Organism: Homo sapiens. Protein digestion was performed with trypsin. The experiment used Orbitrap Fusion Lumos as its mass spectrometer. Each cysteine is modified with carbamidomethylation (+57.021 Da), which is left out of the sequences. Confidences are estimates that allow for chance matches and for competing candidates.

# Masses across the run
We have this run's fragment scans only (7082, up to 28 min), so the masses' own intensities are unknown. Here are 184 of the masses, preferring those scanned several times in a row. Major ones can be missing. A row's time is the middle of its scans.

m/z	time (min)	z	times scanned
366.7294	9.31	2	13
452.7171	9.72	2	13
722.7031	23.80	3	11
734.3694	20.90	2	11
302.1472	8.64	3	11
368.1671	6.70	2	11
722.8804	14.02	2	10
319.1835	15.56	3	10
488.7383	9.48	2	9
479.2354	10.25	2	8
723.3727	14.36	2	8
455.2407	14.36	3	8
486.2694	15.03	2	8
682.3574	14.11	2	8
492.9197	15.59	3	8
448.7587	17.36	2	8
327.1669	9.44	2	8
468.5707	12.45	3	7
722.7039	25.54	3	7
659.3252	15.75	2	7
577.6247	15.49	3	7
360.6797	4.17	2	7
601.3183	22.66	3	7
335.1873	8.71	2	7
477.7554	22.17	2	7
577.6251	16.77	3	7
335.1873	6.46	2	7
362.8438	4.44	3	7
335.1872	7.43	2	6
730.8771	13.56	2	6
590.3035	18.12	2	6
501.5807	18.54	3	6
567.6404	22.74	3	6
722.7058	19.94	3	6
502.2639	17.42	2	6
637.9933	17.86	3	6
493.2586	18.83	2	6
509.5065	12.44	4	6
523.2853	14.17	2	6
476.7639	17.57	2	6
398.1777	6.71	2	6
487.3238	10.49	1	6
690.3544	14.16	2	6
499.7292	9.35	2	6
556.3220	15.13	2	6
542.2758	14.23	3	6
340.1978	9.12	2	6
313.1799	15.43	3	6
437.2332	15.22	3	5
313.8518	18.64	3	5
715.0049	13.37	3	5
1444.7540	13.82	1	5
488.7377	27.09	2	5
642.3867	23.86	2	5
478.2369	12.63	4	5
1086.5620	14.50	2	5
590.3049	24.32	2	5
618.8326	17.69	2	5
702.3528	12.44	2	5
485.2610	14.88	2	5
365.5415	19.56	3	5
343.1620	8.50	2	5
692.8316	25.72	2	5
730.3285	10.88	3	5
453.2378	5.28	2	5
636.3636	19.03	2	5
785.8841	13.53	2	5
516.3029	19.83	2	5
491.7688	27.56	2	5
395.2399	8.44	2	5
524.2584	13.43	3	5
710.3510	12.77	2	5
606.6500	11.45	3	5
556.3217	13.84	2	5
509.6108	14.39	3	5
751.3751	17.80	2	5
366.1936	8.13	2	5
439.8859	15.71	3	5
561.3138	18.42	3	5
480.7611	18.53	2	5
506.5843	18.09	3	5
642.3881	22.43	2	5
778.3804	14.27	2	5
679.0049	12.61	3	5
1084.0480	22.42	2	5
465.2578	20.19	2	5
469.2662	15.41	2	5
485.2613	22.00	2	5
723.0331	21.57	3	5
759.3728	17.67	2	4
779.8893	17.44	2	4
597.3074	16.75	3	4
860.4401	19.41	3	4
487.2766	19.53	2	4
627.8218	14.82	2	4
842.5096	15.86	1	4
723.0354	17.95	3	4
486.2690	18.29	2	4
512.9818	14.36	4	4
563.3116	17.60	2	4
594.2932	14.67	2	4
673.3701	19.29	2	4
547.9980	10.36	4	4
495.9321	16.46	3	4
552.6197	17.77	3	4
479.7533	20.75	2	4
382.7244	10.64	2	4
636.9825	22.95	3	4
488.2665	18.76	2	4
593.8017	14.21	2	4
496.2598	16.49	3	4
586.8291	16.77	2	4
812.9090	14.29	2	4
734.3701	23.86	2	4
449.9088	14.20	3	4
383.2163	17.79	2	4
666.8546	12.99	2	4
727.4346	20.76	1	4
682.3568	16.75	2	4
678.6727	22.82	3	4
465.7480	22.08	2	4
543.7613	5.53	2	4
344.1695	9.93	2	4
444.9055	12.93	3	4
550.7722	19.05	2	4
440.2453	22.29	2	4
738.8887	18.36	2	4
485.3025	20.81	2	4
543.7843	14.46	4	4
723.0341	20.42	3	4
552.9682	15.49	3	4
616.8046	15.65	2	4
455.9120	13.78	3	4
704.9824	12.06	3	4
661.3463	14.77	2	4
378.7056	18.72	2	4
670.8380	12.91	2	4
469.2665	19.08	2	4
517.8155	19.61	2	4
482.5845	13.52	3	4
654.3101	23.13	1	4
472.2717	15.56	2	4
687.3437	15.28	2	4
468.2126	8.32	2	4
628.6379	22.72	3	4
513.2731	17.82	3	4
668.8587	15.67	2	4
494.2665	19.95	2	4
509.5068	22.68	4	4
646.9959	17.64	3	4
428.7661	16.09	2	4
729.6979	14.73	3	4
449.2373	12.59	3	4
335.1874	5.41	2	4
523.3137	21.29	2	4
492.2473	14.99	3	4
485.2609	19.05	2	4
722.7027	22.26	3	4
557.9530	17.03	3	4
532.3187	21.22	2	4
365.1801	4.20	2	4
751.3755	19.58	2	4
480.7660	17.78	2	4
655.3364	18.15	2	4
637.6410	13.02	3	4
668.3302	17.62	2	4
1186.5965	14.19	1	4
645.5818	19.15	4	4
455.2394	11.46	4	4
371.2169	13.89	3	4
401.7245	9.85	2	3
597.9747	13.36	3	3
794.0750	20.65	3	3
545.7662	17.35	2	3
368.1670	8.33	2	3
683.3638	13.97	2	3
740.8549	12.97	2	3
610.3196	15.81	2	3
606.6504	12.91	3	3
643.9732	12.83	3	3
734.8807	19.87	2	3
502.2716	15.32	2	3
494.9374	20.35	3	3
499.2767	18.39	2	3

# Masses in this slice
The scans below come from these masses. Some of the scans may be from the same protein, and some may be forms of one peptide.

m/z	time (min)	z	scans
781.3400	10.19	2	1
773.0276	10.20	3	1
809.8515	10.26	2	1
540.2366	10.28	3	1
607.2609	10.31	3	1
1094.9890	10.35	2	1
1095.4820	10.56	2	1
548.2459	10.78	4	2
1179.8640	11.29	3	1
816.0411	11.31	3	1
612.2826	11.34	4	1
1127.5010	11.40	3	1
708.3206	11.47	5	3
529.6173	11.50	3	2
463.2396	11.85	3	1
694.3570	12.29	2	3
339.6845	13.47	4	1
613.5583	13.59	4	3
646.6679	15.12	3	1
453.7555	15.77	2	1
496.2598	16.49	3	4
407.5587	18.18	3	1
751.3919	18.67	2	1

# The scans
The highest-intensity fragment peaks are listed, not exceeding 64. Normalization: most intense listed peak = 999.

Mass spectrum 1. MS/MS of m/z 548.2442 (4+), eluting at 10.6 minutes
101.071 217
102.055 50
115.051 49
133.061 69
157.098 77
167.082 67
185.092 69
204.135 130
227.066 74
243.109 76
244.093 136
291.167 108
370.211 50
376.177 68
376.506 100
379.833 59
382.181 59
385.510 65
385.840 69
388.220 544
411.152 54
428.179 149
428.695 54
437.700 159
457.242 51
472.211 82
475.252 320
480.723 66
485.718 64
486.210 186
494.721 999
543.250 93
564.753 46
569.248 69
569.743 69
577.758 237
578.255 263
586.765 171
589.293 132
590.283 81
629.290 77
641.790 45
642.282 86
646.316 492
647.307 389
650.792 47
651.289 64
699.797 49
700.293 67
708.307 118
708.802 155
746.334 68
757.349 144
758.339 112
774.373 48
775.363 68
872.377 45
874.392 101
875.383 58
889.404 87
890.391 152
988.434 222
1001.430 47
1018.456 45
Fragment matches:
y2 +GK: 204.135
y3 +S: 291.167
y4 +P: 388.220
y5 +S: 475.252
y6 +N(deam): 590.283
y7 +G: 647.307
y8 +Q: 775.363
y9 +D: 890.391
b2 +GG: 115.051
b3 +Q: 243.109
b8: 746.334
b9 +Q: 874.392
b9(2+): 437.700
b10 +N: 988.434
b10(2+): 494.721
b11(2+) +P: 543.250
b12(2+) +S: 586.765
b13(2+) +Q: 650.792
b14(2+) +D: 708.307
y4-H2O: 370.211
y5-H2O: 457.242
y7-H2O: 629.290
y8-H2O: 757.349
y8-NH3: 758.339
y9-H2O: 872.377
b9-H2O(2+): 428.695
b10-H2O(2+): 485.718
b10-NH3(2+): 486.210
b12-H2O(2+): 577.758
b12-NH3(2+): 578.255
b13-H2O(2+): 641.790
b13-NH3(2+): 642.282
b14-NH3(2+): 699.797
int. PS-CO: 157.098
int. PS-H2O: 167.082
int. PS: 185.092
int. QD: 244.093
int. PSQD: 428.179
immonium Q: 101.071
b13(2+) iso1: 651.289
b14-NH3(2+) iso1: 700.293
b14(2+) iso1: 708.802
Likeliest peptide: GGQAHHGTQNPSQDQGN(deam)SPSGK (45%); or GGQAHHGTQNPSQDQ(deam)GNSPSGK (35%); or GGQAHHGTQNPSQ(deam)DQGNSPSGK (15%)
Too few site-determining ions to place the modification firmly.

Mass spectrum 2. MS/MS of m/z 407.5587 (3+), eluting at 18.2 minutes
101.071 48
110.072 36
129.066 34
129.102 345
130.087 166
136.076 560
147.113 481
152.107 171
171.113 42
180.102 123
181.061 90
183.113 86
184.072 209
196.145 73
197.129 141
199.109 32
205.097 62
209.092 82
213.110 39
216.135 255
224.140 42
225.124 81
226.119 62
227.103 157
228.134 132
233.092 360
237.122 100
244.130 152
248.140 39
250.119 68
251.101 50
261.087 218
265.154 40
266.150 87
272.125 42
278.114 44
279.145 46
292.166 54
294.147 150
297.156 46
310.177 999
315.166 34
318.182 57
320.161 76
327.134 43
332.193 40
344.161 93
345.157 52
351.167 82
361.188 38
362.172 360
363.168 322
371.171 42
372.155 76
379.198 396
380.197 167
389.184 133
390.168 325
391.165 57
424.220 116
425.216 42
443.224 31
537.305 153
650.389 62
Fragment matches:
y1 +K: 147.113
y2 +Y: 310.177
y3 +N: 424.220
y4 +L: 537.305
y5 +L: 650.389
b2 +LG: 171.113
b3 +G: 228.134
b4 +S: 315.166
b5 +Q: 443.224
y1-H2O: 129.102
y1-NH3: 130.087
y2-H2O: 292.166
b4-H2O: 297.156
b5-H2O: 425.216
immonium Q: 101.071
immonium Y: 136.076
Likeliest peptide: LGGSQQLLNYK (99%)

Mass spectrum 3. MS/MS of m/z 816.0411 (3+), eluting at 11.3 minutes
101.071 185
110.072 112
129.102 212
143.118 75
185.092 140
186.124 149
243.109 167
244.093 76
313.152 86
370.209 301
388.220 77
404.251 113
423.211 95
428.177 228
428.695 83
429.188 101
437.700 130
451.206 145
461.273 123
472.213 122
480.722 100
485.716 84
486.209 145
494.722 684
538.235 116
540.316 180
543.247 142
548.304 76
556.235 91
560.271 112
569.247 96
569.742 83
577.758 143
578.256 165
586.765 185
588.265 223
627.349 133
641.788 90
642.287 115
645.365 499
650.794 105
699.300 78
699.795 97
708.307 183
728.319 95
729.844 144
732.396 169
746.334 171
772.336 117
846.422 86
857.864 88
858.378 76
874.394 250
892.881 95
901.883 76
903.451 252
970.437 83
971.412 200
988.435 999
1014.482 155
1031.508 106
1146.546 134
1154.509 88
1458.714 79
Fragment matches:
y4: 404.251
y5 +G: 461.273
y6 +S: 548.304
y8 +SP: 732.396
y10 +GN: 903.451
y11 +Q: 1031.508
y12 +D: 1146.546
y15(2+) +PSQ: 729.844
b3 +GGQ: 243.109
b5 +AH: 451.206
b6 +H: 588.265
b8 +GT: 746.334
b9 +Q: 874.394
b9(2+): 437.700
b10 +N: 988.435
b10(2+): 494.722
b11(2+) +P: 543.247
b12(2+) +S: 586.765
b13(2+) +Q: 650.794
b14(2+) +D: 708.307
b15(2+) +Q: 772.336
b17(2+) +GN: 857.864
y7-H2O: 627.349
y11-NH3: 1014.482
b8-H2O: 728.319
b9-H2O(2+): 428.695
b9-NH3(2+): 429.188
b10-NH3: 971.412
b10-H2O(2+): 485.716
b10-NH3(2+): 486.209
b12-H2O: 1154.509
b12-H2O(2+): 577.758
b12-NH3(2+): 578.256
b13-H2O(2+): 641.788
b14-H2O(2+): 699.300
b14-NH3(2+): 699.795
a5: 423.211
a6: 560.271
int. PS: 185.092
int. GK: 186.124
int. QD: 244.093
int. PSQ: 313.152
int. PSGK: 370.209
int. PSQD: 428.177
int. PSGKGL: 540.316
int. PSQDQ: 556.235
immonium Q: 101.071
immonium H: 110.072
b13-H2O(2+) iso1: 642.287
Likeliest peptide: GGQAHHGTQNPSQDQGNSPSGKGLS (99%)

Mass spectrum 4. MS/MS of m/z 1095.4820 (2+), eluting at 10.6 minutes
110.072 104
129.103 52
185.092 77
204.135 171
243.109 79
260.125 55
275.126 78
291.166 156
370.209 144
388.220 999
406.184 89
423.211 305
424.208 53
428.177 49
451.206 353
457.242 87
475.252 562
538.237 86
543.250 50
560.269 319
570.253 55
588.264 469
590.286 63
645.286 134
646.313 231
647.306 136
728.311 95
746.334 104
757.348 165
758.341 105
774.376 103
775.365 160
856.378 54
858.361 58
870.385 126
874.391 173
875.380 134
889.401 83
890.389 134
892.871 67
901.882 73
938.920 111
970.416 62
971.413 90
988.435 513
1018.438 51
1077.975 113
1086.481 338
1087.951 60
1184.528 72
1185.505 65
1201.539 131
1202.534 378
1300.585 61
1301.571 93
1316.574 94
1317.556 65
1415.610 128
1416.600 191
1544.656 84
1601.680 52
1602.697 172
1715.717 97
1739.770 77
Compared with scan 3, the neutral mass is about 256.15 Da lighter. Shared peaks include that scan's b3, b5, b6, b8, b9, b10 and b11(2+). Moved by the same mass: that scan's y10 to 647.306 (y7 here), y11 to 775.365 (y8 here), y12 to 890.389 (y9 here).
Fragment matches:
y2 +GK: 204.135
y3 +S: 291.166
y4 +P: 388.220
y5 +S: 475.252
y6 +N(deam): 590.286
y7 +G: 647.306
y8 +Q: 775.365
y9 +D: 890.389
y10 +Q: 1018.438
y12 +PS: 1202.534
y13 +N: 1316.574
y16 +GTQ: 1602.697
y17 +H: 1739.770
y17(2+): 870.385
y18(2+) +H: 938.920
b3 +GGQ: 243.109
b5 +AH: 451.206
b6 +H: 588.264
b7 +G: 645.286
b8 +T: 746.334
b9 +Q: 874.391
b10 +N: 988.435
b11(2+) +P: 543.250
b13 +SQ: 1300.585
b14 +D: 1415.610
b17 +QGN(deam): 1715.717
b17(2+): 858.361
b18(2+) +S: 901.882
y1-H2O: 129.103
y4-H2O: 370.209
y5-H2O: 457.242
y8-H2O: 757.348
y8-NH3: 758.341
y12-H2O: 1184.528
y12-NH3: 1185.505
b6-H2O: 570.253
b9-H2O: 856.378
b10-H2O: 970.416
b10-NH3: 971.413
b18-H2O(2+): 892.871
a5: 423.211
a6: 560.269
prec-H2O(2+): 1086.481
int. PS: 185.092
int. HH: 275.126
int. PSQD: 428.177
immonium H: 110.072
Likeliest peptide: GGQAHHGTQNPSQDQGN(deam)SPSGK (65%); or GGQAHHGTQNPSQDQ(deam)GNSPSGK (20%); or GGQAHHGTQNPSQ(deam)DQGNSPSGK (10%)
Too few site-determining ions to place the modification firmly.

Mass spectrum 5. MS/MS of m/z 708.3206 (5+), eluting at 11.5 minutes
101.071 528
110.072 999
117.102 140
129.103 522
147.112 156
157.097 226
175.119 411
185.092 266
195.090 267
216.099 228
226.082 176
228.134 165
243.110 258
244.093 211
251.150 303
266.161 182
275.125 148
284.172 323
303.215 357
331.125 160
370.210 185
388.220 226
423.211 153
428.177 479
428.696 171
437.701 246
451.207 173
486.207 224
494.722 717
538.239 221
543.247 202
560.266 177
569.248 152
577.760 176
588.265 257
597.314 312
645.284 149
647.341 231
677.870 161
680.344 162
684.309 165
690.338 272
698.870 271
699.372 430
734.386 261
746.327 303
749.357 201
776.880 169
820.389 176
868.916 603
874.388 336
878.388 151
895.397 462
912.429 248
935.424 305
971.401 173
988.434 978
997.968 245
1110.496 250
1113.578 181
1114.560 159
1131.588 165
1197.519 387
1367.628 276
Against scan 3, this peptide measures about 1091.47 Da heavier. Shared peaks include scan 3's b5, b6, b8, b9, b9(2+), b10, b10(2+) and b11(2+).
Fragment matches:
y1 +R: 175.119
y2 +K: 303.215
y7: 895.397
y9 +SQ: 1110.496
y10 +S: 1197.519
y12 +GL: 1367.628
y12(2+): 684.309
y14(2+) +GK: 776.880
y15(2+) +S: 820.389
y16(2+) +P: 868.916
y17(2+) +S: 912.429
y19(2+) +GN: 997.968
b3 +GGQ: 243.110
b5 +AH: 451.207
b6 +H: 588.265
b7 +G: 645.284
b8 +T: 746.327
b9 +Q: 874.388
b9(2+): 437.701
b10 +N: 988.434
b10(2+): 494.722
b11(2+) +P: 543.247
b3-NH3: 226.082
b9-H2O(2+): 428.696
b10-NH3: 971.401
b10-NH3(2+): 486.207
b12-H2O(2+): 577.760
a5: 423.211
a6: 560.266
int. PS-CO: 157.097
int. PS: 185.092
int. HG: 195.090
int. SQ: 216.099
int. QD: 244.093
int. HH: 275.125
int. SQD: 331.125
int. PSGK: 370.210
int. PSQD: 428.177
immonium Q: 101.071
immonium H: 110.072
Likeliest peptide: GGQAHHGTQNPSQDQGNSPSGKGLSSQCSN(deam)TEKR (65%); or GGQAHHGTQNPSQDQGNSPSGKGLSSQ(deam)CSNTEKR (25%)
Too few site-determining ions to place the modification firmly.

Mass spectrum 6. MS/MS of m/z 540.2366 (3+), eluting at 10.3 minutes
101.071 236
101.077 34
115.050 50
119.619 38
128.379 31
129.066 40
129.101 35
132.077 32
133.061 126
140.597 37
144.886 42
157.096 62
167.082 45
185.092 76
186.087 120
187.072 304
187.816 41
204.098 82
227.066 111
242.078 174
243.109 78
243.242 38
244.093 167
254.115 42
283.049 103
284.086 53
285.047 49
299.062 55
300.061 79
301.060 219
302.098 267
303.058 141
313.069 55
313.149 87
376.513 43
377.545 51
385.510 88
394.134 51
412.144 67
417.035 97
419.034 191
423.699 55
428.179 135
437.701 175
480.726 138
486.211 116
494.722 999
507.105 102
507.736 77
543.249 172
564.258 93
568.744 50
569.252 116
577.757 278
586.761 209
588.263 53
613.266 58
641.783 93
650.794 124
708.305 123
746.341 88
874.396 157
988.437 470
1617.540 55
Against scan 3, the neutral mass is about 827.41 Da lighter. The peaks in common include that scan's b9, b9(2+), b10, b10(2+), b11(2+), b12(2+), b13(2+) and b14(2+). Shifted by that mass: that scan's y11 to 204.098 (y2 here).
Fragment matches:
y2 +QG: 204.098
b2 +GG: 115.050
b3 +Q: 243.109
b6 +AHH: 588.263
b8 +GT: 746.341
b9 +Q: 874.396
b9(2+): 437.701
b10 +N: 988.437
b10(2+): 494.722
b11(2+) +P: 543.249
b12(2+) +S: 586.761
b13(2+) +Q: 650.794
b14(2+) +D: 708.305
y2-H2O: 186.087
y2-NH3: 187.072
y3-NH3: 302.098
y6-H2O: 613.266
b10-NH3(2+): 486.211
b12-H2O(2+): 577.757
b13-H2O(2+): 641.783
int. PS-CO: 157.096
int. PS-H2O: 167.082
int. PS: 185.092
int. QD: 244.093
int. PSQ: 313.149
int. PSQD: 428.179
immonium Q: 101.071
Likeliest peptide: GGQAHHGTQNPSQDQG (99%)

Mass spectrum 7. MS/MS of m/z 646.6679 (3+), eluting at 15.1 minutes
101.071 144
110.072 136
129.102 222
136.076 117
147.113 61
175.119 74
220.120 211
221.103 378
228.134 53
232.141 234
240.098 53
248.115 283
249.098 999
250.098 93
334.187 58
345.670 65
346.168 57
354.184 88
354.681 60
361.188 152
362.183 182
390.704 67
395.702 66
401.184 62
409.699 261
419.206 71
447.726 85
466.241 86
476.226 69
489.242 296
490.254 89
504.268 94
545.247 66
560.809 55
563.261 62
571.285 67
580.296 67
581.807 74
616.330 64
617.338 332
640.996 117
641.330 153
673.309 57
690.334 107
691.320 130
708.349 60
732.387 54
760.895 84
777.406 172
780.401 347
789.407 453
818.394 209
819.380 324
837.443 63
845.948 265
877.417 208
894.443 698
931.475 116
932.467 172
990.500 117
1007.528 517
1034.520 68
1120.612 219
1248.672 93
Fragment matches: no assignments
Likeliest peptide: unidentified

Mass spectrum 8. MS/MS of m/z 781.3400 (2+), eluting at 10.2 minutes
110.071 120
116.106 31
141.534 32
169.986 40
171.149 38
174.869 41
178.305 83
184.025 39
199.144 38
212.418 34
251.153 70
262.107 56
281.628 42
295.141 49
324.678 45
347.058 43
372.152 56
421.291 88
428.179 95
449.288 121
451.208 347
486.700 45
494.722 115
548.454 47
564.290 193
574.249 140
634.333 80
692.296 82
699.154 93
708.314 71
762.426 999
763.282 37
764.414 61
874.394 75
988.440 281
Against scan 6, this peptide measures about 57.02 Da lighter. Recurring here: that scan's b9, b10, b10(2+) and b14(2+).
Fragment matches:
y2 +DQ: 262.107
y5 +PSQ: 574.249
b5: 451.208
b9: 874.394
b10 +N: 988.440
b10(2+): 494.722
b14(2+): 708.314
y3-H2O: 372.152
int. PSQD: 428.179
immonium H: 110.071
Likeliest peptide: GGQAHHGTQNPSQDQ (85%)

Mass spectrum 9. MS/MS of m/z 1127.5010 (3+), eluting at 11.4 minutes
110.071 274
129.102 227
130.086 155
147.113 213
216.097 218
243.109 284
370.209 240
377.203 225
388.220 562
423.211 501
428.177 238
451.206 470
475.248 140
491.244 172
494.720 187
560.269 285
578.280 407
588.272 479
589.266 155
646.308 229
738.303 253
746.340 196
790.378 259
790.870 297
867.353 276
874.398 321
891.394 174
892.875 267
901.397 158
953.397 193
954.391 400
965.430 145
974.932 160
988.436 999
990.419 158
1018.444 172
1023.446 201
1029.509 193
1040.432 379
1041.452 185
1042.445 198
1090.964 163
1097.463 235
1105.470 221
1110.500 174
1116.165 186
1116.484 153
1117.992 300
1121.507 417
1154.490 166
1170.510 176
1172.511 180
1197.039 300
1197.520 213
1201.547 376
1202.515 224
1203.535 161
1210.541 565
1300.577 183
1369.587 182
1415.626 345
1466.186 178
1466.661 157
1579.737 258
Against scan 3, the neutral mass is about 934.38 Da heavier. Recurring here: that scan's b3, b5, b6, b8, b9, b10 and b10(2+). Moved by the same mass, divided by the ion's charge: scan 3's y15(2+) to 1197.039 (y23(2+) here).
Fragment matches:
y1 +K: 147.113
y3 +TE: 377.203
y4 +N: 491.244
y5 +S: 578.280
y6 +C: 738.303
y8 +SQ: 953.397
y9 +S: 1040.432
y11 +GL: 1210.541
y15: 1579.737
y15(2+): 790.378
y23(2+): 1197.039
b3 +GGQ: 243.109
b5 +AH: 451.206
b6 +H: 588.272
b8 +GT: 746.340
b9 +Q: 874.398
b10 +N: 988.436
b10(2+): 494.720
b12 +PS: 1172.511
b13 +Q: 1300.577
b14 +D: 1415.626
b18(2+): 901.397
y1-H2O: 129.102
y1-NH3: 130.086
y5-H2O: 560.269
y19-NH3(2+): 974.932
b18-NH3(2+): 892.875
a5: 423.211
prec-H2O(3+): 1121.507
int. SQ: 216.097
int. PSGK: 370.209
int. PSQD: 428.177
immonium H: 110.071
Likeliest peptide: GGQAHHGTQNPSQDQGNSPSGKGLSSQCSNTEK (99%)

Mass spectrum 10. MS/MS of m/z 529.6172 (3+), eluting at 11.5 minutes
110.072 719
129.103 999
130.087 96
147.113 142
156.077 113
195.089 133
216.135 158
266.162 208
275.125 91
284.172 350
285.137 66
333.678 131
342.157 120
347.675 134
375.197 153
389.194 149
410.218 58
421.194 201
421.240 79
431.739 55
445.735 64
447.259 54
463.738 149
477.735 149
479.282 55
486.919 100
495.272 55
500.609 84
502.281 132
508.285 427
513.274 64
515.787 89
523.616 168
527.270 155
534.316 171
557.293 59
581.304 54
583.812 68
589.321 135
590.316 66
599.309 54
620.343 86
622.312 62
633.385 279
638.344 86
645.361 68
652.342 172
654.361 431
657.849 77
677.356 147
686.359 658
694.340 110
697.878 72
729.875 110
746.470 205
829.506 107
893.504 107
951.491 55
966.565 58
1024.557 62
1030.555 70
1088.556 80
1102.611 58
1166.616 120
Fragment matches:
y1 +K: 147.113
y2 +H: 284.172
y4 +IH: 534.316
y5 +V: 633.385
y6 +I: 746.470
y7 +M(ox): 893.504
y7(2+): 447.259
y8 +H: 1030.555
y8(2+): 515.787
y9(2+) +F: 589.321
y10(2+) +H: 657.849
y11(2+) +G: 686.359
y12(3+) +K: 500.609
b2 +SK: 216.135
b4 +GH: 410.218
b6 +FH: 694.340
b6(2+): 347.675
b7(2+) +M(ox): 421.194
b8(2+) +I: 477.735
b9(2+) +V: 527.270
b10 +I: 1166.616
b10(2+): 583.812
b11(2+) +H: 652.342
y1-H2O: 129.103
y1-NH3: 130.087
y2-H2O: 266.162
y7-CH4SO: 829.506
y8-CH4SO: 966.565
y11-CH4SO(2+): 654.361
b10-CH4SO: 1102.611
prec-CH4SO(3+): 508.285
prec-H2O(3+): 523.616
int. GH: 195.089
int. HH: 275.125
int. HF: 285.137
int. GHF: 342.157
immonium H: 110.072
Likeliest peptide: SKGHFHM(ox)IVIHHK (99%)

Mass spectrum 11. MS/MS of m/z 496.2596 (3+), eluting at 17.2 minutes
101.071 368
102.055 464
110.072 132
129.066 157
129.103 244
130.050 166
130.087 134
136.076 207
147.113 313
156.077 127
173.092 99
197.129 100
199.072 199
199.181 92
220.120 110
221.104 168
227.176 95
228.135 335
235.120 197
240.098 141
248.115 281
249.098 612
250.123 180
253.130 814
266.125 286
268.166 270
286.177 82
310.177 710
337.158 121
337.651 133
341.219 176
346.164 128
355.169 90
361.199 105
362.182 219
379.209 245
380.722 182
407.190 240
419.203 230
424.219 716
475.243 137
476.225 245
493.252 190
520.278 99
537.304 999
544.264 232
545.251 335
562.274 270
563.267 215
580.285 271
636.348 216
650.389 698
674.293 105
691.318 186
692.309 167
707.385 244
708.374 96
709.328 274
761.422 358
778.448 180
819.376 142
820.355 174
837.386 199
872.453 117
Compared with scan 2, the neutral mass is about 266.10 Da heavier. Recurring here: scan 2's y1, y2, y3, y4 and y5. Shifted by that mass: scan 2's b5 to 709.328 (b7 here).
Fragment matches:
y1 +K: 147.113
y2 +Y: 310.177
y3 +N: 424.219
y4 +L: 537.304
y5 +L: 650.389
y6 +Q: 778.448
b2 +QH: 266.125
b3 +L: 379.209
b5 +GG: 493.252
b6 +S: 580.285
b7 +Q(deam): 709.328
b7(2+): 355.169
b8 +Q: 837.386
y1-H2O: 129.103
y1-NH3: 130.087
y3-NH3: 407.190
y4-NH3: 520.278
y6-NH3: 761.422
b2-H2O: 248.115
b2-NH3: 249.098
b3-H2O: 361.199
b3-NH3: 362.182
b5-H2O: 475.243
b5-NH3: 476.225
b6-H2O: 562.274
b7-H2O: 691.318
b7-H2O(2+): 346.164
b8-H2O: 819.376
b8-NH3: 820.355
a1: 101.071
int. LL-CO: 199.181
int. LL: 227.176
int. LN: 228.135
int. LLN: 341.219
immonium H: 110.072
immonium Y: 136.076
Likeliest peptide: QHLGGSQ(deam)QLLNYK (99%)

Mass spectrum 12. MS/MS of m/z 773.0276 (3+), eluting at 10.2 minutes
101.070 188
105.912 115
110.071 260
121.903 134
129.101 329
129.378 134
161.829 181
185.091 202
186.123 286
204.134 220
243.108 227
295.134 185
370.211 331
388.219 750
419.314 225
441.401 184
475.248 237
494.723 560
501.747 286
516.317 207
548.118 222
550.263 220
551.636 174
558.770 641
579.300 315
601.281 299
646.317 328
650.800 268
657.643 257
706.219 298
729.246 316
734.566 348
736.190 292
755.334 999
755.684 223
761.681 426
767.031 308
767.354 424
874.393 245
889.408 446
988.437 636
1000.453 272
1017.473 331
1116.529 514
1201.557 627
Fragment matches:
y2 +GK: 204.134
y4 +PS: 388.219
y5 +S: 475.248
y7 +GN: 646.317
y9 +DQ: 889.408
y10 +Q: 1017.473
y12 +PS: 1201.557
y12(2+): 601.281
b2 +KG: 186.123
b6: 579.300
b10(2+): 501.747
b11 +N: 1116.529
b11(2+): 558.770
b13(2+) +PS: 650.800
y1-H2O: 129.101
y4-H2O: 370.211
y10-NH3: 1000.453
b11-NH3(2+): 550.263
prec-H2O(3+): 767.031
prec-NH3(3+): 767.354
int. PS: 185.091
int. QN: 243.108
immonium Q: 101.070
immonium H: 110.071
Likeliest peptide: KGGQAHHGTQNPSQDQGNSPSGK (90%)

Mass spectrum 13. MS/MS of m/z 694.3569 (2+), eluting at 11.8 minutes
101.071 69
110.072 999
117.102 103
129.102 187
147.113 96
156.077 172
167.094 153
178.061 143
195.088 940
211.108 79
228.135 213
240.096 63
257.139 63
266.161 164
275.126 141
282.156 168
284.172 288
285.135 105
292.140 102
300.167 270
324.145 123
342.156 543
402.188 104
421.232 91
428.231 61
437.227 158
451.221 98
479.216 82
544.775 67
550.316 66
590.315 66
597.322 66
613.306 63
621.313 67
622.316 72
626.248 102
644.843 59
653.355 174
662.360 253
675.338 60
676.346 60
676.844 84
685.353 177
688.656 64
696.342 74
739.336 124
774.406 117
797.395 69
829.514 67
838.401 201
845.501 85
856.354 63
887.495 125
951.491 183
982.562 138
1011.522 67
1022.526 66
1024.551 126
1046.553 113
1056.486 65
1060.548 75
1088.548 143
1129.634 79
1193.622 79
Fragment matches:
y1 +K: 147.113
y2 +H(ox): 300.167
y3 +H: 437.227
y4 +I: 550.316
y8: 1046.553
y9 +F: 1193.622
y9(2+): 597.322
b2 +GH: 195.088
b3 +F: 342.156
b4 +H: 479.216
b5 +M(ox): 626.248
b6 +I: 739.336
b7 +V: 838.401
b8 +I: 951.491
b9 +H: 1088.548
b9(2+): 544.775
b10(2+) +H(ox): 621.313
y1-H2O: 129.102
y2-H2O: 282.156
y7-CH4SO: 845.501
y8-CH4SO: 982.562
y9-CH4SO: 1129.634
b3-H2O: 324.145
b6-CH4SO: 675.338
b7-CH4SO: 774.406
b8-CH4SO: 887.495
b9-CH4SO: 1024.551
a2: 167.094
a4: 451.221
a9: 1060.548
prec-CH4SO(2+): 662.360
prec-H2O(2+): 685.353
int. HF-CO: 257.139
int. HF: 285.135
immonium H: 110.072
Likeliest peptide: GHFHM(ox)IVIHH(ox)K (70%)

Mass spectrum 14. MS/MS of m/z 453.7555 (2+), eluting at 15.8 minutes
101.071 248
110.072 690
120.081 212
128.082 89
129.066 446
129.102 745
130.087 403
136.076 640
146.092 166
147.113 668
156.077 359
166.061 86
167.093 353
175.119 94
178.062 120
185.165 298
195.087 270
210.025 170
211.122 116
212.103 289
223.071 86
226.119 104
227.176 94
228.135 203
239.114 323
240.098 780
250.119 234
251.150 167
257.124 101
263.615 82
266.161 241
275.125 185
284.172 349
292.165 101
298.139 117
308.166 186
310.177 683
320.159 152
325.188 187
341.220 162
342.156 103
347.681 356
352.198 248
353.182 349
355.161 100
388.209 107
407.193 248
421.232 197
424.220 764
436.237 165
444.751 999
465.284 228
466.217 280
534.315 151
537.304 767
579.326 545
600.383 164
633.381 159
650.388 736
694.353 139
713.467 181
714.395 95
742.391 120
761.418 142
Against scan 2, the neutral mass is about 314.16 Da lighter. Shared peaks include scan 2's y1, y2, y3, y4 and y5.
Fragment matches:
y1 +K: 147.113
y2 +Y: 310.177
y3 +N: 424.220
y4 +L: 537.304
y5 +L: 650.388
b2 +QQ: 257.124
y1-H2O: 129.102
y1-NH3: 130.087
y2-H2O: 292.165
y3-NH3: 407.193
y6-NH3: 761.418
b2-H2O: 239.114
b2-NH3: 240.098
b3-H2O: 352.198
b3-NH3: 353.182
b4-H2O: 465.284
b5-H2O: 579.326
b6-H2O: 742.391
a1: 101.071
prec-H2O(2+): 444.751
int. LL: 227.176
int. LN: 228.135
int. LLN: 341.220
immonium Y: 136.076
Likeliest peptide: QQLLNYK (99%)

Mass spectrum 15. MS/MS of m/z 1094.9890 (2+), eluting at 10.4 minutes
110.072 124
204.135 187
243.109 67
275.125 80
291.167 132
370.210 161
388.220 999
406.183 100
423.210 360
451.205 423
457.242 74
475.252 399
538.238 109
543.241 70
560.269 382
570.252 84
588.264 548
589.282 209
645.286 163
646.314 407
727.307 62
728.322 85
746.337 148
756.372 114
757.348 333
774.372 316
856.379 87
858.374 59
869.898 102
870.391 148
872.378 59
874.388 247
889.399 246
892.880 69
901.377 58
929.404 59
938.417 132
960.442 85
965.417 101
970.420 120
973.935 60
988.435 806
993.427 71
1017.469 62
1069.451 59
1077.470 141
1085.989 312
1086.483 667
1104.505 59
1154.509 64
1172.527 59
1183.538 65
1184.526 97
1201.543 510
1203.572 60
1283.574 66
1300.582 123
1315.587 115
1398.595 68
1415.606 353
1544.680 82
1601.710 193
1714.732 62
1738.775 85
Against scan 12, this peptide measures about 128.10 Da lighter. The peaks in common include scan 12's y2, y4, y5, y7, y9, y10 and y12. Moved by the same mass: that scan's b6 to 451.205 (b5 here), b11 to 988.435 (b10 here).
Fragment matches:
y2 +GK: 204.135
y3 +S: 291.167
y4 +P: 388.220
y5 +S: 475.252
y7 +GN: 646.314
y8 +Q: 774.372
y9 +D: 889.399
y10 +Q: 1017.469
y11 +S: 1104.505
y12 +P: 1201.543
y13 +N: 1315.587
y15 +TQ: 1544.680
y16 +G: 1601.710
y17 +H: 1738.775
y17(2+): 869.898
y18(2+) +H: 938.417
y19(2+) +A: 973.935
b3 +GGQ: 243.109
b5 +AH: 451.205
b6 +H: 588.264
b7 +G: 645.286
b8 +T: 746.337
b9 +Q: 874.388
b10 +N: 988.435
b11(2+) +P: 543.241
b12 +S: 1172.527
b13 +Q: 1300.582
b14 +D: 1415.606
b17 +QGN: 1714.732
b18(2+) +S: 901.377
b20(2+) +PS: 993.427
y4-H2O: 370.210
y5-H2O: 457.242
y8-H2O: 756.372
y8-NH3: 757.348
y9-NH3: 872.378
y12-H2O: 1183.538
y12-NH3: 1184.526
y18-H2O(2+): 929.404
y19-NH3(2+): 965.417
b6-H2O: 570.252
b8-H2O: 728.322
b9-H2O: 856.379
b10-H2O: 970.420
b12-H2O: 1154.509
b13-NH3: 1283.574
b14-NH3: 1398.595
b18-NH3(2+): 892.880
a5: 423.210
a6: 560.269
a10: 960.442
prec-H2O(2+): 1085.989
prec-NH3(2+): 1086.483
int. HH: 275.125
immonium H: 110.072
Likeliest peptide: GGQAHHGTQNPSQDQGNSPSGK (99%)

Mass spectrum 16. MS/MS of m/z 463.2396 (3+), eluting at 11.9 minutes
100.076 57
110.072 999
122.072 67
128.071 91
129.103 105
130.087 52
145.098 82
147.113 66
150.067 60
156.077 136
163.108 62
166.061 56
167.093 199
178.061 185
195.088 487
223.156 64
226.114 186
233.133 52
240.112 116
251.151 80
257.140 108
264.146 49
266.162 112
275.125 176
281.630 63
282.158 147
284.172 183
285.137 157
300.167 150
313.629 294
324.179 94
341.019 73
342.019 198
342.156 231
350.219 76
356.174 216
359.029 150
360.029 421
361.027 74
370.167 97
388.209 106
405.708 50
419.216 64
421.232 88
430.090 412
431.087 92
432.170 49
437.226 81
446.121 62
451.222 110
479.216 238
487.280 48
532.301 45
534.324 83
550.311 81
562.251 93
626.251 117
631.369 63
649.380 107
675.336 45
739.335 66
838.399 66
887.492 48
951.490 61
Fragment matches:
y1 +K: 147.113
y2 +H: 284.172
y3 +H(ox): 437.226
y4 +I: 550.311
y5 +V: 649.380
b2 +GH: 195.088
b3 +F: 342.156
b4 +H: 479.216
b4(2+): 240.112
b5 +M(ox): 626.251
b5(2+): 313.629
b6 +I: 739.335
b6(2+): 370.167
b7 +V: 838.399
b8 +I: 951.490
y1-H2O: 129.103
y1-NH3: 130.087
y2-H2O: 266.162
y3-H2O: 419.216
y4-H2O: 532.301
b5-CH4SO: 562.251
b6-CH4SO: 675.336
b8-CH4SO: 887.492
a2: 167.093
a4: 451.222
int. HF-CO: 257.140
int. HF: 285.137
int. FHM(ox): 432.170
immonium H: 110.072
Likeliest peptide: GHFHM(ox)IVIH(ox)HK (40%); or GHFHM(ox)IVIHH(ox)K (35%)
Too few site-determining ions to place the modification firmly.

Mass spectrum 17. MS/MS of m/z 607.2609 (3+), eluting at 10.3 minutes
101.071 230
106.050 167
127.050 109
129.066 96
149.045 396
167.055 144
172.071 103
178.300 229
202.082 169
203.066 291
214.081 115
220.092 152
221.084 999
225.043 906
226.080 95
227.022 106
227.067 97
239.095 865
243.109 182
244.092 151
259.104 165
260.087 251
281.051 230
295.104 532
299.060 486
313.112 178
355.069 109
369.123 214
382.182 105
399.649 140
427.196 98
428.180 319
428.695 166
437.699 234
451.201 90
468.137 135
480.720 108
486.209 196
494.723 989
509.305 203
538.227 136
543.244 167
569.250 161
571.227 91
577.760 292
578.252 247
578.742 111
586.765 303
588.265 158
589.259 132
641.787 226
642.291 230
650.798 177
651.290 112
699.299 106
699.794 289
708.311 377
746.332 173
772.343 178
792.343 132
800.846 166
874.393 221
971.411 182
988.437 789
Compared with scan 6, this peptide measures about 201.07 Da heavier. The peaks in common include scan 6's b9, b9(2+), b10, b10(2+), b11(2+), b12(2+), b13(2+) and b14(2+).
Fragment matches:
y1 +S: 106.050
y2 +N: 220.092
y16(3+): 569.250
b3 +GGQ: 243.109
b5 +AH: 451.201
b6 +H: 588.265
b8 +GT: 746.332
b9 +Q: 874.393
b9(2+): 437.699
b10 +N: 988.437
b10(2+): 494.723
b11(2+) +P: 543.244
b12(2+) +S: 586.765
b13(2+) +Q: 650.798
b14(2+) +D: 708.311
b15(2+) +Q: 772.343
b16(2+) +G: 800.846
y2-H2O: 202.082
y2-NH3: 203.066
y3-H2O: 259.104
y3-NH3: 260.087
b3-NH3: 226.080
b9-H2O(2+): 428.695
b10-NH3: 971.411
b10-NH3(2+): 486.209
b12-H2O(2+): 577.760
b12-NH3(2+): 578.252
b13-H2O(2+): 641.787
b13-NH3(2+): 642.291
b14-H2O(2+): 699.299
b14-NH3(2+): 699.794
b16-NH3(2+): 792.343
int. GN: 172.071
int. QD: 244.092
int. QNPS: 427.196
int. PSQD: 428.180
immonium Q: 101.071
Likeliest peptide: GGQAHHGTQNPSQDQGNS (99%)

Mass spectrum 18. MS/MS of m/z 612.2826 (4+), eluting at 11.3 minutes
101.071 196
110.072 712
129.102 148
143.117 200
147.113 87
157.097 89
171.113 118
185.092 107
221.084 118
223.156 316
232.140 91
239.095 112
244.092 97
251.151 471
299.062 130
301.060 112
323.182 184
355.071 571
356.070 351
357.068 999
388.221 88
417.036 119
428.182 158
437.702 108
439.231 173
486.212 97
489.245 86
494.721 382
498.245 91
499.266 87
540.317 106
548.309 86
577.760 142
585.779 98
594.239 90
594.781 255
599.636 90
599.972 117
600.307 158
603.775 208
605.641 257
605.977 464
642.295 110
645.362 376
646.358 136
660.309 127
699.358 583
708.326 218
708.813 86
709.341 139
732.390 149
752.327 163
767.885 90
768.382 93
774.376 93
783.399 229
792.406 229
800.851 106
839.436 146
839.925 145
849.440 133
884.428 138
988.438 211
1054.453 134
Same neutral mass as scan 3, at another charge and at about the same time. Recurring here: scan 3's b9(2+), b10, b10(2+), y6 and y8.
Fragment matches:
y6: 548.309
y7 +P: 645.362
y7(2+): 323.182
y8 +S: 732.390
b9(2+): 437.702
b10 +N: 988.438
b10(2+): 494.721
b16(2+): 800.851
b10-NH3(2+): 486.212
b12-H2O(2+): 577.760
int. PSQD: 428.182
int. PSGKGL: 540.317
immonium Q: 101.071
immonium H: 110.072
Likeliest peptide: GGQAHHGTQNPSQDQGNSPSGKGLS (90%)

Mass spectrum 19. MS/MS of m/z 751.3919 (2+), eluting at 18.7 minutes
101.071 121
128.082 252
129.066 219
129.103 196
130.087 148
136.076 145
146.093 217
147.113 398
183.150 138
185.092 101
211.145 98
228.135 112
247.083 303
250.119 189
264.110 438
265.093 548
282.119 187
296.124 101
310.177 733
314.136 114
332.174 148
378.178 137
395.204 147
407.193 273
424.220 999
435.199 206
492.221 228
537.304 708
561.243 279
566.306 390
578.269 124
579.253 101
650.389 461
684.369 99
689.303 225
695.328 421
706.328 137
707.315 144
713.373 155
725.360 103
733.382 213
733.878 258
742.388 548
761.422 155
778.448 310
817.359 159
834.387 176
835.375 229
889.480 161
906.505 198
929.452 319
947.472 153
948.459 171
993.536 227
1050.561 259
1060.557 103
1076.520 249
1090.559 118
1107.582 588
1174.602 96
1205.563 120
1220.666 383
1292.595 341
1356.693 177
Compared with scan 11, this peptide measures about 15.01 Da heavier. Recurring here: that scan's y1, y2, y3, y4, y5 and y6.
Fragment matches:
y1 +K: 147.113
y2 +Y: 310.177
y3 +N: 424.220
y4 +L: 537.304
y5 +L: 650.389
y6 +Q: 778.448
y7 +Q: 906.505
y8 +S: 993.536
y9 +G: 1050.561
y10 +G: 1107.582
y11 +L: 1220.666
b2 +QH(ox): 282.119
b3 +L: 395.204
y1-H2O: 129.103
y1-NH3: 130.087
y3-NH3: 407.193
y6-NH3: 761.422
y7-NH3: 889.480
y10-NH3: 1090.559
y12-NH3: 1356.693
b2-H2O: 264.110
b2-NH3: 265.093
b3-NH3: 378.178
b4-NH3: 435.199
b5-NH3: 492.221
b6-H2O: 578.269
b6-NH3: 579.253
b7-H2O: 706.328
b7-NH3: 707.315
b8-H2O: 834.387
b8-NH3: 835.375
b9-H2O: 947.472
b9-NH3: 948.459
b10-H2O: 1060.557
b11-H2O: 1174.602
a1: 101.071
prec-H2O(2+): 742.388
int. LN: 228.135
immonium Y: 136.076
Likeliest peptide: QH(ox)LGGSQQLLNYK (75%)

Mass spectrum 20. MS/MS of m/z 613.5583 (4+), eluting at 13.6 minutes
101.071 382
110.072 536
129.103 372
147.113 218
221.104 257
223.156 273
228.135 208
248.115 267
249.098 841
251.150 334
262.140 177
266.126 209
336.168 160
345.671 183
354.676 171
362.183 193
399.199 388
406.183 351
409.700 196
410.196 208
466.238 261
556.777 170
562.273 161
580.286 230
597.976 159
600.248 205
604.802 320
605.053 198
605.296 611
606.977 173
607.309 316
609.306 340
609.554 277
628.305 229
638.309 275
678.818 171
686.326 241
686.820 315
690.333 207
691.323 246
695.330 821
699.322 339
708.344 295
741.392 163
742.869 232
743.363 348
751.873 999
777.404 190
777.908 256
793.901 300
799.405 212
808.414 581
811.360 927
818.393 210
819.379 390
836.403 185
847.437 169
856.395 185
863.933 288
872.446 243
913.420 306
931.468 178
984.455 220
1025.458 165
Relative to scan 11, the neutral mass is about 964.45 Da heavier. Shared peaks include scan 11's b2, b6 and y1.
Fragment matches:
y1 +K: 147.113
y2 +D: 262.140
y3 +H: 399.199
y7: 856.395
y8 +Q: 984.455
y9(2+) +K: 556.777
y10(2+) +Y: 638.309
y11(2+) +N: 695.330
y12(2+) +L: 751.873
y13(2+) +L: 808.414
y14(2+) +Q: 872.446
b2 +QH: 266.126
b6: 580.286
b7 +Q: 708.344
b7(2+): 354.676
b8 +Q: 836.403
y1-H2O: 129.103
y11-H2O(2+): 686.326
y11-NH3(2+): 686.820
y12-H2O(2+): 742.869
y12-NH3(2+): 743.363
y13-H2O(2+): 799.405
y14-NH3(2+): 863.933
b2-H2O: 248.115
b2-NH3: 249.098
b3-NH3: 362.183
b6-H2O: 562.273
b7-H2O: 690.333
b7-NH3: 691.323
b7-H2O(2+): 345.671
b8-H2O: 818.393
b8-NH3: 819.379
b8-H2O(2+): 409.700
b8-NH3(2+): 410.196
b9-H2O(2+): 466.238
a1: 101.071
prec-NH3(4+): 609.306
int. HL-CO: 223.156
int. LN: 228.135
int. HL: 251.150
immonium H: 110.072
prec-NH3(4+) iso1: 609.554
Likeliest peptide: QHLGGSQQLLNYKQEGRDHDK (99%)

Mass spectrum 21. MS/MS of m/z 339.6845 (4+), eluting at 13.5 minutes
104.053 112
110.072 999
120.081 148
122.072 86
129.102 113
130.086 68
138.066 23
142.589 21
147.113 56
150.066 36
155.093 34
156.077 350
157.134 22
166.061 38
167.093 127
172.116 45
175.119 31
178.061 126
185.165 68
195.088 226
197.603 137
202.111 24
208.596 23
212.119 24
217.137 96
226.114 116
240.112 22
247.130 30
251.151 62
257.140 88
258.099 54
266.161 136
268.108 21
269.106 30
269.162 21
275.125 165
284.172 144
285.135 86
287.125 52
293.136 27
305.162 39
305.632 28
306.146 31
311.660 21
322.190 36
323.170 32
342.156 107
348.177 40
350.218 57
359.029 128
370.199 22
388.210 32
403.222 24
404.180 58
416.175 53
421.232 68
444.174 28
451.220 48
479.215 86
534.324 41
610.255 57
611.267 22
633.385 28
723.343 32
Compared with scan 10, the neutral mass is about 231.12 Da lighter. Recurring here: scan 10's y1, y2 and y5. Moved by the same mass, divided by the ion's charge: scan 10's b7(2+) to 305.632 (b5(2+) here).
Fragment matches:
y1 +K: 147.113
y2 +H: 284.172
y2(2+): 142.589
y3 +H: 421.232
y5 +VI: 633.385
b2 +GH: 195.088
b3 +F: 342.156
b4 +H: 479.215
b4(2+): 240.112
b5 +M: 610.255
b5(2+): 305.632
b6 +I: 723.343
y1-H2O: 129.102
y1-NH3: 130.086
y2-H2O: 266.161
y3-H2O: 403.222
a2: 167.093
a4: 451.220
int. HH-CO: 247.130
int. IH: 251.151
int. HF-CO: 257.140
int. HM: 269.106
int. HH: 275.125
int. HF: 285.135
int. VIH: 350.218
int. IHH: 388.210
int. FHM: 416.175
immonium M: 104.053
immonium H: 110.072
immonium F: 120.081
Likeliest peptide: GHFHMIVIHHK (99%)

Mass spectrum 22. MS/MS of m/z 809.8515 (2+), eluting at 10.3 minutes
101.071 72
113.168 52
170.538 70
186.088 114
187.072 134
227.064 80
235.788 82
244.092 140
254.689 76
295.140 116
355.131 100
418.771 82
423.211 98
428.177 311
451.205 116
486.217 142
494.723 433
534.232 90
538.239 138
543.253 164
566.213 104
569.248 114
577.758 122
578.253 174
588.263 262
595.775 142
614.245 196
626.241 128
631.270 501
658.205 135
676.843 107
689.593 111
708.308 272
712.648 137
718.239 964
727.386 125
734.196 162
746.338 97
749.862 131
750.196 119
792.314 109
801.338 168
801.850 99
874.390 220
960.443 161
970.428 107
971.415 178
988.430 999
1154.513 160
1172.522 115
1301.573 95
The same neutral mass as scan 6, in a different charge state and at about the same time. Recurring here: scan 6's b6, b8, b9, b10, b10(2+), b11(2+) and b14(2+).
Fragment matches:
y6: 631.270
b5: 451.205
b6 +H: 588.263
b8 +GT: 746.338
b9 +Q: 874.390
b10 +N: 988.430
b10(2+): 494.723
b11(2+) +P: 543.253
b12 +S: 1172.522
b14(2+) +QD: 708.308
y2-H2O: 186.088
y2-NH3: 187.072
y6-NH3: 614.245
b10-H2O: 970.428
b10-NH3: 971.415
b10-NH3(2+): 486.217
b12-H2O: 1154.513
b12-H2O(2+): 577.758
b12-NH3(2+): 578.253
a5: 423.211
a10: 960.443
prec-NH3(2+): 801.338
int. QD: 244.092
int. PSQD: 428.177
immonium Q: 101.071
Likeliest peptide: GGQAHHGTQNPSQDQG (99%)

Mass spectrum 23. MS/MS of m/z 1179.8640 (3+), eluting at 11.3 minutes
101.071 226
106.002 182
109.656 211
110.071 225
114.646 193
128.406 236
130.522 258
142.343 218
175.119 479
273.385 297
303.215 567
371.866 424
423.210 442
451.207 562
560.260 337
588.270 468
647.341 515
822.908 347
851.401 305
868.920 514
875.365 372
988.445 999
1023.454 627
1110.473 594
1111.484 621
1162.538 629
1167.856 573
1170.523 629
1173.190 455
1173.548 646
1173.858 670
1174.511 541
Fragment matches:
y1 +R: 175.119
y2 +K: 303.215
y8: 1023.454
y16(2+): 868.920
b5: 451.207
b6 +H: 588.270
b10: 988.445
b24-NH3(2+): 1162.538
a5: 423.210
prec-H2O(3+): 1173.858
immonium Q: 101.071
immonium H: 110.071
Likeliest peptide: GGQAHHGTQNPSQDQGNSPSGKGLSSQCSN(deam)TEKR (30%); or GGQAHHGTQNPSQDQGNSPSGKGLSSQ(deam)CSNTEKR (25%)
Too few site-determining ions to place the modification firmly.

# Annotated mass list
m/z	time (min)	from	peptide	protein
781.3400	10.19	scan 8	GGQAHHGTQNPSQDQ	SEMG2
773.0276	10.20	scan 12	KGGQAHHGTQNPSQDQGNSPSGK	SEMG2
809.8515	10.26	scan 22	GGQAHHGTQNPSQDQG	SEMG2
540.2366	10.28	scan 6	GGQAHHGTQNPSQDQG	SEMG2
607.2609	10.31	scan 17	GGQAHHGTQNPSQDQGNS	SEMG2
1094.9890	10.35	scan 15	GGQAHHGTQNPSQDQGNSPSGK	SEMG2
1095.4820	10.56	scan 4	GGQAHHGTQNPSQDQGN(deam)SPSGK (site uncertain)	SEMG2
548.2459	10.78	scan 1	GGQAHHGTQNPSQDQGN(deam)SPSGK (site uncertain)	SEMG2
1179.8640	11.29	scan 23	GGQAHHGTQNPSQDQGNSPSGKGLSSQCSN(deam)TEKR (only a guess)	SEMG2, if the peptide is right
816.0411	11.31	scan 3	GGQAHHGTQNPSQDQGNSPSGKGLS	SEMG2
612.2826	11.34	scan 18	GGQAHHGTQNPSQDQGNSPSGKGLS	SEMG2
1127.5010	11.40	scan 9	GGQAHHGTQNPSQDQGNSPSGKGLSSQCSNTEK	SEMG2
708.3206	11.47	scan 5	GGQAHHGTQNPSQDQGNSPSGKGLSSQCSN(deam)TEKR (site uncertain)	SEMG2
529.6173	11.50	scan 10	SKGHFHM(ox)IVIHHK	SEMG2
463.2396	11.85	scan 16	GHFHM(ox)IVIH(ox)HK (only a guess)	SEMG2, if the peptide is right
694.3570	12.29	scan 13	GHFHM(ox)IVIHH(ox)K (uncertain)	SEMG2, if the peptide is right
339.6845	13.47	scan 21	GHFHMIVIHHK	SEMG2
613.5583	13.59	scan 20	QHLGGSQQLLNYKQEGRDHDK	SEMG2
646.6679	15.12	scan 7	unknown	-
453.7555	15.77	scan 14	QQLLNYK	SEMG2
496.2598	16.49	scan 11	QHLGGSQ(deam)QLLNYK	SEMG2
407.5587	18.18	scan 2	LGGSQQLLNYK	SEMG2
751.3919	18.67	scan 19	QH(ox)LGGSQQLLNYK (uncertain)	SEMG2, if the peptide is right

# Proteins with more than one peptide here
- Scans 1, 2, 3, 4, 5, 6, 8, 9, 10, 11, 12, 14, 15, 17, 18, 20, 21 and 22: 14 peptides of Semenogelin-2 (SEMG2, Q02383). These scans cover residues 98-165 of its 582 residues. Scans 13, 16, 19 and 23 may belong here too.